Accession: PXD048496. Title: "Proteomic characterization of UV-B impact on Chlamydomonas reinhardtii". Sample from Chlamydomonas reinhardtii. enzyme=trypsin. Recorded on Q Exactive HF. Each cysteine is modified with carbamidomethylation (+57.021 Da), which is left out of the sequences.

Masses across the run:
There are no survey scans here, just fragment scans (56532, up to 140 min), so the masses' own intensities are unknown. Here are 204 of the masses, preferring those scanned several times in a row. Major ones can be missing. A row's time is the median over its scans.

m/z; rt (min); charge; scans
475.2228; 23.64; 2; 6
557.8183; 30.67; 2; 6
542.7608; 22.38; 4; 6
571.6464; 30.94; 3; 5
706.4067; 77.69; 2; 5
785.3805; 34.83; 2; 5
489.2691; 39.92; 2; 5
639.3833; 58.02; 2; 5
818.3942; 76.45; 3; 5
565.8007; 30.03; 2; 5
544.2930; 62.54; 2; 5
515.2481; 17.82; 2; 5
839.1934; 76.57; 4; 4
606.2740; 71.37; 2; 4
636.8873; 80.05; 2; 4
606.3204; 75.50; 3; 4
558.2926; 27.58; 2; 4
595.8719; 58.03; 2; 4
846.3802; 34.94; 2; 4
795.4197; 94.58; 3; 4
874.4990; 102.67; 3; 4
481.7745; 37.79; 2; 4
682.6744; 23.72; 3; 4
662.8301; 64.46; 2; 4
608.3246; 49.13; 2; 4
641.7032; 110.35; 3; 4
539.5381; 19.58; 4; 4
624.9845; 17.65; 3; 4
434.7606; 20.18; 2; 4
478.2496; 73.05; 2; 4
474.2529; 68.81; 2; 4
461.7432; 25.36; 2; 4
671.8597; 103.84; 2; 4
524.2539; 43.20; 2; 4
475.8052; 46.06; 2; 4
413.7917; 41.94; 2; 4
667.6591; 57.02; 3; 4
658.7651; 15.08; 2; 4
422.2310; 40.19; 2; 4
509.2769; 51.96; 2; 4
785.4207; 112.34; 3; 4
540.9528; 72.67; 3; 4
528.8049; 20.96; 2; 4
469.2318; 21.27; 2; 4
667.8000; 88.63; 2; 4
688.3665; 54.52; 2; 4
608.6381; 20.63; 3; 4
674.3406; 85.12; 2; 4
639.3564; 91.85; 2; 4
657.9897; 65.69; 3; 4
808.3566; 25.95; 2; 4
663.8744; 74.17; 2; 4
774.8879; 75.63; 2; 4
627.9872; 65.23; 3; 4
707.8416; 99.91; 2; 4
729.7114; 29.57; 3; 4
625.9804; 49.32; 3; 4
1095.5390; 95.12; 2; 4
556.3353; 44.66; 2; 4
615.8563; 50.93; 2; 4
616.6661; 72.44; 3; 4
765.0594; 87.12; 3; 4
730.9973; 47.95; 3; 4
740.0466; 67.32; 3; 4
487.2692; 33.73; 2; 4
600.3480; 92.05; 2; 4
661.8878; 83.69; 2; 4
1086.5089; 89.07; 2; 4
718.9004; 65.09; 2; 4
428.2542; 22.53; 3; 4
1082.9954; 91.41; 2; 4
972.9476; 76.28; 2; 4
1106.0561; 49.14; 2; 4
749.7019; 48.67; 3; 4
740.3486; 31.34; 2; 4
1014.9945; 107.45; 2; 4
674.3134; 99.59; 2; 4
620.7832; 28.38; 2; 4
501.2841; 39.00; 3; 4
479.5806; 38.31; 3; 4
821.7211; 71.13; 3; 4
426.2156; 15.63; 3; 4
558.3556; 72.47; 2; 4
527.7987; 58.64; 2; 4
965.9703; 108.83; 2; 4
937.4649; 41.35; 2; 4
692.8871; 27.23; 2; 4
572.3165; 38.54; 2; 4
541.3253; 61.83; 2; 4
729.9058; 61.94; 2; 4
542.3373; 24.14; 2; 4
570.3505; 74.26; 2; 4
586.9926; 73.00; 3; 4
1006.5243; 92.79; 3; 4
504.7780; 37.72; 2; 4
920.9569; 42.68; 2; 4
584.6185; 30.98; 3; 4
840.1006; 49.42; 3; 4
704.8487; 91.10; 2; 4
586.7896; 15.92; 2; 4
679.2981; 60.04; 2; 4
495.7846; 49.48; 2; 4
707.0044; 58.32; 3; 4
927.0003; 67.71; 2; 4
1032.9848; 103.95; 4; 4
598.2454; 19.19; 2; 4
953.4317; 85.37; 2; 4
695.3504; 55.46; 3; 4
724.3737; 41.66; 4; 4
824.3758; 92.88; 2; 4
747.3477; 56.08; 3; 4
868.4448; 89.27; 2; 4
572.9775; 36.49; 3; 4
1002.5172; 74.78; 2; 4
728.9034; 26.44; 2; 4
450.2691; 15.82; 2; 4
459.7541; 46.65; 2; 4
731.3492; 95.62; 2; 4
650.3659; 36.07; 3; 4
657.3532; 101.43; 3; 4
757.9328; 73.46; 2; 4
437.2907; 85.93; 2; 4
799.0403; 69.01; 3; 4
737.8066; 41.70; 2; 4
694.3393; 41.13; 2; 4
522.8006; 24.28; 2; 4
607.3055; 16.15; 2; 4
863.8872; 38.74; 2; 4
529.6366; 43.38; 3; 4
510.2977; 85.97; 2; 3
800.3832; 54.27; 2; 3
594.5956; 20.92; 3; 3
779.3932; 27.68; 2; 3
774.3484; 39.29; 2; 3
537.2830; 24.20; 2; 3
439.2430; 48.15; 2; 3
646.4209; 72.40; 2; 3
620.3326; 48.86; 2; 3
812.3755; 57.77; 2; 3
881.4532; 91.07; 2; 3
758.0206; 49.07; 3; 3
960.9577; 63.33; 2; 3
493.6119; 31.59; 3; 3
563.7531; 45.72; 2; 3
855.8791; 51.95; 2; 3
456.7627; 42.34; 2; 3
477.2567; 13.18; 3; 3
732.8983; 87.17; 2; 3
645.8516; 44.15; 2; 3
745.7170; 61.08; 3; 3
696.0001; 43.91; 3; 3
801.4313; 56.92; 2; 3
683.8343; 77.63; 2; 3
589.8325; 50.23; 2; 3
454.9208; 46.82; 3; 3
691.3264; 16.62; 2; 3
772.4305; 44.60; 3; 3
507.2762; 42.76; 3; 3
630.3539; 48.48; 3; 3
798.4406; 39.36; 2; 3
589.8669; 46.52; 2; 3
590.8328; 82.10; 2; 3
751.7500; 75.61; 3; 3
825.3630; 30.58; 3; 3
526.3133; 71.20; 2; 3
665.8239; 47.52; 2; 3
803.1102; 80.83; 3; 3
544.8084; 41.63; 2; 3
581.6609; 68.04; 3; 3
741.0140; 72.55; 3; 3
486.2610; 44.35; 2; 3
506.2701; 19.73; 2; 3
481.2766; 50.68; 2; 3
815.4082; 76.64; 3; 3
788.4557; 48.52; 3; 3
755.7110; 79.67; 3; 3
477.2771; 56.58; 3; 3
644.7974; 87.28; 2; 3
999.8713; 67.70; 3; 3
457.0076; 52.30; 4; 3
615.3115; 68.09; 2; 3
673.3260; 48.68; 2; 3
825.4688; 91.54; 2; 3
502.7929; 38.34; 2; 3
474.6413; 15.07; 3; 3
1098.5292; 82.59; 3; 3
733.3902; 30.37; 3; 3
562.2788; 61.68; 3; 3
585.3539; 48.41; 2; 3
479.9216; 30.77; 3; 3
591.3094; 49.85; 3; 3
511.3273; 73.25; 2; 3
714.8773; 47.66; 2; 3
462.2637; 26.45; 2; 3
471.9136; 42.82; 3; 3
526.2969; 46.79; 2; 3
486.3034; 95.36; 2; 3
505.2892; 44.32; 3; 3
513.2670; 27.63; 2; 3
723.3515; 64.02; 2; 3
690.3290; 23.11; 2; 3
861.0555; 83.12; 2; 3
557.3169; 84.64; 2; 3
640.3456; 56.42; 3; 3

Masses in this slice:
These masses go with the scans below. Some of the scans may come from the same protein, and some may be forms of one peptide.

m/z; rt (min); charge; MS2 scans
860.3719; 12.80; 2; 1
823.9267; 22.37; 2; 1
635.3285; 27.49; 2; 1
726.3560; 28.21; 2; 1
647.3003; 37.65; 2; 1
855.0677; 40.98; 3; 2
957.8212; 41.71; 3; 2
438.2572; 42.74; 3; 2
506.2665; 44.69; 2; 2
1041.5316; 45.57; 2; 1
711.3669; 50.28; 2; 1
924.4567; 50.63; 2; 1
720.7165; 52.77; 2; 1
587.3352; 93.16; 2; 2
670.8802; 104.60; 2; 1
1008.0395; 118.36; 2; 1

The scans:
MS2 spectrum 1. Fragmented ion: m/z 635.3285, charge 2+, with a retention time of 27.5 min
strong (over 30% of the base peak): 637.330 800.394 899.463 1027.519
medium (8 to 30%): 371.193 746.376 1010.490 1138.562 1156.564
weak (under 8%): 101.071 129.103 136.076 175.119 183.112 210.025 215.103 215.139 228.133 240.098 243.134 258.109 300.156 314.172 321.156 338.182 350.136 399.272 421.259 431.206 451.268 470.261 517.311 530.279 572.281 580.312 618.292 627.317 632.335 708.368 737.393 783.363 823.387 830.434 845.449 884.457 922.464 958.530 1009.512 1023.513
Call: LEQVYGEIYR
Confidence: 0.99
Alternative assignments: none in contention
Protein: Methyltransferase (CHLRE_12g500500v5, A0A2K3D3B1)
What each peak is: 800.394 -> y6 | 1027.519 -> y8 | 899.463 -> y7 | 637.330 -> y5 | 1010.490 -> y8-17 | 1156.564 -> y9 | 371.193 -> b3 | 1138.562 -> y9-18 | 451.268 -> y3 | 1009.512 -> y8-18 | 215.139 -> a2 | 243.134 -> b2 | 783.363 -> y6-17 | 350.136 -> internal YGE | 175.119 -> y1 | 580.312 -> y4 | 136.076 -> imm(Y) | 338.182 -> y2 | 321.156 -> y2-17 | 258.109 -> internal EQ | 101.071 -> imm(Q) | 300.156 -> internal GEI | 228.133 -> internal QV | 470.261 -> b4 | 240.098 -> internal EQ-18

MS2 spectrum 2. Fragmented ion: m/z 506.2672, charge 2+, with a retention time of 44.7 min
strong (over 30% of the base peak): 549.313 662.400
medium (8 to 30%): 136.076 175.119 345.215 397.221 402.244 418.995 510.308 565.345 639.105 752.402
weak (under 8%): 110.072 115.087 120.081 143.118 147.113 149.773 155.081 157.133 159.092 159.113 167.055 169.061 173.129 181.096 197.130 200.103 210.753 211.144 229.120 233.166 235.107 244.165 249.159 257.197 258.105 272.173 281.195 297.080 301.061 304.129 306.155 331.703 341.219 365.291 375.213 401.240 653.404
Call: EGYIFNIR
Confidence: 0.90
Alternative assignments: none in contention
Protein: Uncharacterized protein (CHLRE_16g666550v5, A8JF62)
What each peak is: 662.400 -> y5 | 549.313 -> y4 | 402.244 -> y3 | 175.119 -> y1 | 136.076 -> imm(Y) | 120.081 -> imm(F) | 331.703 -> y5^2 | 169.061 -> b2-18

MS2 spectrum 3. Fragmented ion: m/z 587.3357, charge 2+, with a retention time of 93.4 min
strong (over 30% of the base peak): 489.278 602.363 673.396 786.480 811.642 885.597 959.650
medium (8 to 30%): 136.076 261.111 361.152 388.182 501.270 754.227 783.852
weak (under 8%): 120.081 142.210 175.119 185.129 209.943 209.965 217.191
Call: (-17.03)-QLYLALAAATR
Confidence: 0.99
Alternative assignments: none in contention
Protein: Uncharacterized protein (CHLRE_09g417200v5, A8J538)
What each peak is: 673.396 -> y7 | 602.363 -> y6 | 489.278 -> y5 | 786.480 -> y8 | 388.182 -> b3 | 501.270 -> b4 | 136.076 -> imm(Y) | 175.119 -> y1 | 185.129 -> internal LA

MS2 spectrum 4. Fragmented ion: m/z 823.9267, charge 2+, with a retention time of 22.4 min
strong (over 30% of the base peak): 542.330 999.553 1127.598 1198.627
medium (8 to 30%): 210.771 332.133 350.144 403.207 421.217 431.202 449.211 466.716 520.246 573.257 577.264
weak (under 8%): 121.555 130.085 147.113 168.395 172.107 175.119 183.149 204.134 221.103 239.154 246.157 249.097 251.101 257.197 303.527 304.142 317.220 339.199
Call: (-17.03)-QHTVAGASLEQPGALGK
Confidence: 0.99
Alternative assignments: none in contention
Protein: intramembrane prenyl-peptidase Rce1 (CHLRE_01g042150v5, A0A2K3E7G3)
What each peak is: 542.330 -> y6 | 1198.627 -> y13 | 1127.598 -> y12 | 999.553 -> y10 | 350.144 -> b3 | 431.202 -> b4-18 | 449.211 -> b4 | 520.246 -> b5 | 577.264 -> b6 | 421.217 -> a4 | 332.133 -> b3-18 | 249.097 -> b2 | 339.199 -> internal PGAL | 317.220 -> y3 | 204.134 -> y2 | 221.103 -> a2 | 130.085 -> y1-17 | 147.113 -> y1

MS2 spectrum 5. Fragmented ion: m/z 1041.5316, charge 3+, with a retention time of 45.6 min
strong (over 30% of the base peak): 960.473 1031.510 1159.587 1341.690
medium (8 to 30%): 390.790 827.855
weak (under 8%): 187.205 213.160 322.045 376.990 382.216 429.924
Call: VLVKLENDVEPAGNLNADAQATNLQEAER selected as M+1
Confidence: 0.60
Alternative assignments: none in contention
Protein: Uncharacterized protein (CHLRE_16g666550v5, A8JF62), if the peptide is right
What each peak is: 1031.510 -> y9 | 1159.587 -> y10 | 960.473 -> y8 | 213.160 -> b2

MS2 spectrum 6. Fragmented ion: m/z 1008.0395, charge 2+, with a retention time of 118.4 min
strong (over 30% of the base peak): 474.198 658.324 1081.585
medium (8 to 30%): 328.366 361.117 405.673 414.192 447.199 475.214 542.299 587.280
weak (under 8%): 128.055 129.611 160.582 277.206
Call: (+27.99)-M(+15.99)NALLALYGIVAAQPAAQR
Confidence: 0.40
Alternative assignments: none in contention
Protein: Uncharacterized protein (CHLRE_09g417200v5, A8J538), if the peptide is right
What each peak is: 474.198 -> b4 | 658.324 -> b6 | 587.280 -> b5 | 542.299 -> y5 | 361.117 -> b3

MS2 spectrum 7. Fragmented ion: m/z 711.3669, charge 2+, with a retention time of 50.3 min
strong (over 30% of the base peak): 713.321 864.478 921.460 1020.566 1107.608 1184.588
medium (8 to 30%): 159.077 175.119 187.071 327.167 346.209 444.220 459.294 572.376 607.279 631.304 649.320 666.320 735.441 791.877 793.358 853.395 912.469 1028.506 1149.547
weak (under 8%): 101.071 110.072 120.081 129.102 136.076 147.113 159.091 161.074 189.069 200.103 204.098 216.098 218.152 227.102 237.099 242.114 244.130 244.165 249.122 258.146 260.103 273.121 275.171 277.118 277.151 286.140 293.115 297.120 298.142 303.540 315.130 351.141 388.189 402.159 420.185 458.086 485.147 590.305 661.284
Call: DAQSGVEYLLAQK
Confidence: 0.99
Alternative assignments: none in contention
Protein: Chalcone-flavonone isomerase family protein (CHLRE_12g517100v5, A0A2K3D3T8)
What each peak is: 1107.608 -> y10 | 1020.566 -> y9 | 864.478 -> y7 | 459.294 -> y4 | 346.209 -> y3 | 735.441 -> y6 | 572.376 -> y5 | 159.077 -> a2 | 187.071 -> b2 | 129.102 -> y1-18 | 258.146 -> y2-17 | 402.159 -> b4 | 297.120 -> b3-18 | 101.071 -> imm(Q) | 275.171 -> y2 | 315.130 -> b3 | 147.113 -> y1 | 136.076 -> imm(Y) | 286.140 -> internal GVE | 273.121 -> internal QSG | 244.130 -> internal SGV

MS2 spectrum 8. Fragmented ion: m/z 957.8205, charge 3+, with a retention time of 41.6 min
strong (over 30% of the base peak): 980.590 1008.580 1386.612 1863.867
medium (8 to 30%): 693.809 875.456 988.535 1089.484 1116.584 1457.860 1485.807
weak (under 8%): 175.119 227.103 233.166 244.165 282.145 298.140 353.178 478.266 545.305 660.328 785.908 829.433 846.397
Call: LRVTIEGPAAPPSPVPEANEADDEAVAR
Confidence: 0.90
Alternative assignments: none in contention
Protein: Uncharacterized protein (CHLRE_03g196900v5, A8IWT7)
What each peak is: 1386.612 -> y13 | 1008.580 -> b10 | 1863.867 -> y18 | 980.590 -> a10 | 1089.484 -> y10 | 693.809 -> y13^2 | 846.397 -> y8 | 660.328 -> y6 | 478.266 -> internal PPSPV | 545.305 -> y5 | 282.145 -> internal PPS | 298.140 -> internal PEA | 227.103 -> internal PE | 175.119 -> y1

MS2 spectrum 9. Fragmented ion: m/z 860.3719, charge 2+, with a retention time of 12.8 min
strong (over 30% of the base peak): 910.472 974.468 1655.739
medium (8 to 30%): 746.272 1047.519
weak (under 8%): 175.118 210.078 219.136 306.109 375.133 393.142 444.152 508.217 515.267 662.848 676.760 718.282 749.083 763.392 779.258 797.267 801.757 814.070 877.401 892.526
Call: (+27.99)-NYSSEHPGEGAM(+15.99)AAVR
Confidence: 0.35
Alternative assignments: none in contention
Protein: Uncharacterized protein (CHLRE_02g095146v5, A8JEG6), if the peptide is right
What each peak is: 910.472 -> y10-64 | 974.468 -> y10 | 746.272 -> b6 | 718.282 -> a6 | 306.109 -> b2 | 393.142 -> b3 | 375.133 -> b3-18 | 175.118 -> y1

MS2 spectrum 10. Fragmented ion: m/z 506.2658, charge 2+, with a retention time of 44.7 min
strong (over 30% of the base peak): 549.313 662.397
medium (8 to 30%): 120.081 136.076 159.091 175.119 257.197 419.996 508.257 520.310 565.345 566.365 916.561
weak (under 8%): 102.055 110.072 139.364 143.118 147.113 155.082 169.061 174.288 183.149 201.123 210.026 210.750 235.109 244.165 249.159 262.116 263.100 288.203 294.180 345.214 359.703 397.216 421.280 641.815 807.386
The same precursor as scan 2 and at about the same time. Shared peaks include that scan's y1, y4 and y5.
Call: EGYIFNIR
Confidence: 0.95
Alternative assignments: none in contention
Protein: Uncharacterized protein (CHLRE_16g666550v5, A8JF62)
What each peak is: 549.313 -> y4 | 662.397 -> y5 | 136.076 -> imm(Y) | 120.081 -> imm(F) | 175.119 -> y1 | 262.116 -> internal FN | 288.203 -> y2 | 169.061 -> b2-18 | 102.055 -> a1

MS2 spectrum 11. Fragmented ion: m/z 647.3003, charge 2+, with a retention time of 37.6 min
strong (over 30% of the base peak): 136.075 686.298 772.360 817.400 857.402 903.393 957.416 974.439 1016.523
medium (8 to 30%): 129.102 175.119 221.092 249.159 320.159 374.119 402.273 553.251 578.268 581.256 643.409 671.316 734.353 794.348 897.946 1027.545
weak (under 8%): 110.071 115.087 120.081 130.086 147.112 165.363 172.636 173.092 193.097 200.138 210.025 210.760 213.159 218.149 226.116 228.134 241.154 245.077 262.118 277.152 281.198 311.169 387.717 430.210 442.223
Call: YGVAMTGEFYR
Confidence: 0.99
Alternative assignments: none in contention
Protein: Uncharacterized protein (CHLRE_02g095146v5, A8JEG6)
What each peak is: 974.439 -> y8 | 903.393 -> y7 | 772.360 -> y6 | 957.416 -> y8-17 | 136.075 -> imm(Y) | 671.316 -> y5 | 221.092 -> b2 | 320.159 -> b3 | 175.119 -> y1 | 120.081 -> imm(F) | 228.134 -> internal GVA | 193.097 -> a2

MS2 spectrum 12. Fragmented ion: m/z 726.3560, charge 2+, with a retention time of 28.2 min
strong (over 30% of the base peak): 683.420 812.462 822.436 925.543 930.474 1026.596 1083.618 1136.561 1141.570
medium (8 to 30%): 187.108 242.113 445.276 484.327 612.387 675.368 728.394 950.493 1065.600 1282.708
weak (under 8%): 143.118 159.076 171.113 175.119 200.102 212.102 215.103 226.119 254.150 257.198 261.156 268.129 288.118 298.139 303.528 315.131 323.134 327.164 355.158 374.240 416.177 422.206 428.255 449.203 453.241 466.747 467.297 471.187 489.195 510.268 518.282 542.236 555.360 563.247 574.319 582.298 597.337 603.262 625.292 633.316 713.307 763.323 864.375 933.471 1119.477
Call: DVTGEQFTEAINK
Confidence: 0.99
Alternative assignments: none in contention
Protein: Chalcone-flavonone isomerase family protein (CHLRE_12g517100v5, A0A2K3D3T8)
What each peak is: 1136.561 -> y10 | 822.436 -> y7 | 675.368 -> y6 | 950.493 -> y8 | 187.108 -> a2 | 445.276 -> y4 | 261.156 -> y2 | 215.103 -> b2 | 933.471 -> y8-17 | 574.319 -> y5 | 449.203 -> internal FTEA | 288.118 -> internal TGE | 374.240 -> y3 | 466.747 -> y8-18^2 | 416.177 -> internal TGEQ | 315.131 -> internal GEQ | 298.139 -> b3-18 | 428.255 -> y4-17 | 355.158 -> b4-18

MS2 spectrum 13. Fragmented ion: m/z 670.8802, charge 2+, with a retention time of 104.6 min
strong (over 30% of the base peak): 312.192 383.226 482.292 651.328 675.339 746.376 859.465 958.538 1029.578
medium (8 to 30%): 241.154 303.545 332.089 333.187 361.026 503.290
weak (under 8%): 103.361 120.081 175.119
Call: (+27.99)-LVAAVLAGDVAGTR
Confidence: 0.90
Alternative assignments: none in contention
Protein: Uncharacterized protein (CHLRE_09g417200v5, A8J538)
What each peak is: 859.465 -> y9 | 383.226 -> b4 | 746.376 -> y8 | 312.192 -> b3 | 1029.578 -> y11 | 675.339 -> y7 | 958.538 -> y10 | 482.292 -> b5 | 503.290 -> y5 | 241.154 -> b2 | 333.187 -> y3 | 175.119 -> y1

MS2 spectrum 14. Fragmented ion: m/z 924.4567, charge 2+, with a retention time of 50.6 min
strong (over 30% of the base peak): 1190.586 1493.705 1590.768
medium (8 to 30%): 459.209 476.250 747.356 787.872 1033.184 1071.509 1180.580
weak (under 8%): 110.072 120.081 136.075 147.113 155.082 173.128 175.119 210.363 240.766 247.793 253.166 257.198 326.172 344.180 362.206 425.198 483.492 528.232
Call: SLGPPSEDDLTFINSQK
Confidence: 0.90
Alternative assignments: none in contention
Protein: a variant or close relative of Mitogen-activated protein kinase (CHLRE_12g508900v5, A8IKD6)
What each peak is: 1493.705 -> y13 | 1590.768 -> y14 | 1180.580 -> y10 | 747.356 -> y13^2 | 476.250 -> y4 | 362.206 -> y3 | 147.113 -> y1 | 155.082 -> internal GP | 173.128 -> a2 | 120.081 -> imm(F)

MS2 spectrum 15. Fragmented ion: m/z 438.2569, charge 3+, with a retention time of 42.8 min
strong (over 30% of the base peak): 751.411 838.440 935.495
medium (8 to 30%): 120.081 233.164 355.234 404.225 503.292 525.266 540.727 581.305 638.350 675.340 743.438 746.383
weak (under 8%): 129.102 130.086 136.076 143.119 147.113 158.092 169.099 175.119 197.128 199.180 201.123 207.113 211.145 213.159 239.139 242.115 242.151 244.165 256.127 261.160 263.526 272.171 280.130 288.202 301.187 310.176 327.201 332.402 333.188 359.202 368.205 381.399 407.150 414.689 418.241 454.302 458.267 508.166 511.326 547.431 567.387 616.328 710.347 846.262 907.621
Compared with scan 13, this peptide measures about 28.00 Da lighter. Recurring here: that scan's y1, y3, y5, y7 and y8. Moved by the same mass: that scan's b2 to 213.159, b4 to 355.234, b5 to 454.302.
Call: LVAAVLAGDVAGTR
Confidence: 0.99
Alternative assignments: none in contention
Protein: Uncharacterized protein (CHLRE_09g417200v5, A8J538)
What each peak is: 404.225 -> y4 | 746.383 -> y8 | 675.340 -> y7 | 503.292 -> y5 | 355.234 -> b4 | 175.119 -> y1 | 333.188 -> y3 | 567.387 -> b6 | 454.302 -> b5 | 213.159 -> b2 | 158.092 -> y1-17

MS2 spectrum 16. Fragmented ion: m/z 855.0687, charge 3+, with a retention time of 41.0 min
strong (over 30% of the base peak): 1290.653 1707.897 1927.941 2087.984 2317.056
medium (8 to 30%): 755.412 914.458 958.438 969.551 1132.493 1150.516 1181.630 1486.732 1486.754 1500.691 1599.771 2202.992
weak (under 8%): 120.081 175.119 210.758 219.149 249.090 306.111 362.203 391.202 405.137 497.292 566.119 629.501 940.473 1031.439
Call: FVNDCTNLVQEQRYEEYVTR
Confidence: 0.90
Alternative assignments: none in contention
Protein: Uncharacterized protein (CHLRE_09g417200v5, A8J538)
What each peak is: 2317.056 -> y18 | 2087.984 -> y16 | 1927.941 -> y15 | 2202.992 -> y17 | 1599.771 -> y12 | 1150.516 -> y18-17^2 | 1500.691 -> y11 | 219.149 -> a2 | 120.081 -> imm(F) | 175.119 -> y1

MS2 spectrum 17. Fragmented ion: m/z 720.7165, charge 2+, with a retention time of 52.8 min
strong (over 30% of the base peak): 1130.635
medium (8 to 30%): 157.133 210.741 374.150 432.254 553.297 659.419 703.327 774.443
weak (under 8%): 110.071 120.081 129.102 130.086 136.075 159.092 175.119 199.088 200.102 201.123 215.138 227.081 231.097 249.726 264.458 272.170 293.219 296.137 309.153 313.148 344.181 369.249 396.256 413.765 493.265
Call: not identified

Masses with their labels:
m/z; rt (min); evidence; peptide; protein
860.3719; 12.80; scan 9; (+27.99)-NYSSEHPGEGAM(+15.99)AAVR (only a guess); Uncharacterized protein (A8JEG6), if the peptide is right
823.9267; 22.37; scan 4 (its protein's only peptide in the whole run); (-17.03)-QHTVAGASLEQPGALGK; intramembrane prenyl-peptidase Rce1 (A0A2K3E7G3) (rests on one peptide)
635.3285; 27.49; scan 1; LEQVYGEIYR; Methyltransferase (A0A2K3D3B1)
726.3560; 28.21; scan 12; DVTGEQFTEAINK; Chalcone-flavonone isomerase family protein (A0A2K3D3T8)
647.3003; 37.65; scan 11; YGVAMTGEFYR; Uncharacterized protein (A8JEG6)
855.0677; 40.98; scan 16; FVNDCTNLVQEQRYEEYVTR; Uncharacterized protein (A8J538)
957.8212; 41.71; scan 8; LRVTIEGPAAPPSPVPEANEADDEAVAR; Uncharacterized protein (A8IWT7)
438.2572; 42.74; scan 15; LVAAVLAGDVAGTR; Uncharacterized protein (A8J538)
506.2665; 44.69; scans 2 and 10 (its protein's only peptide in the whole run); EGYIFNIR; Uncharacterized protein (A8JF62) (rests on one peptide)
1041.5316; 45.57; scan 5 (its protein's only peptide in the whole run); VLVKLENDVEPAGNLNADAQATNLQEAER selected as M+1 (uncertain); Uncharacterized protein (A8JF62), if the peptide is right (rests on one peptide)
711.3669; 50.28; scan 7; DAQSGVEYLLAQK; Chalcone-flavonone isomerase family protein (A0A2K3D3T8)
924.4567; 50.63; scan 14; SLGPPSEDDLTFINSQK; a variant or close relative of Mitogen-activated protein kinase (A8IKD6)
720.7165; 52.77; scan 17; unknown; -
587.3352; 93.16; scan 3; (-17.03)-QLYLALAAATR; Uncharacterized protein (A8J538)
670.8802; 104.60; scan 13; (+27.99)-LVAAVLAGDVAGTR; Uncharacterized protein (A8J538)
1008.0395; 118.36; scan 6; (+27.99)-M(+15.99)NALLALYGIVAAQPAAQR (only a guess); Uncharacterized protein (A8J538), if the peptide is right

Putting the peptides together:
- Scans 3, 13, 15 and 16: 3 peptides of Uncharacterized protein (CHLRE_09g417200v5, A8J538). These scans cover residues 42-61, 182-192 and 268-281 of its 420 residues. Scan 6 may belong here too.
- Scans 7 and 12: 2 peptides of Chalcone-flavonone isomerase family protein (CHLRE_12g517100v5, A0A2K3D3T8). These scans cover residues 47-59 and 136-148 of its 261 residues.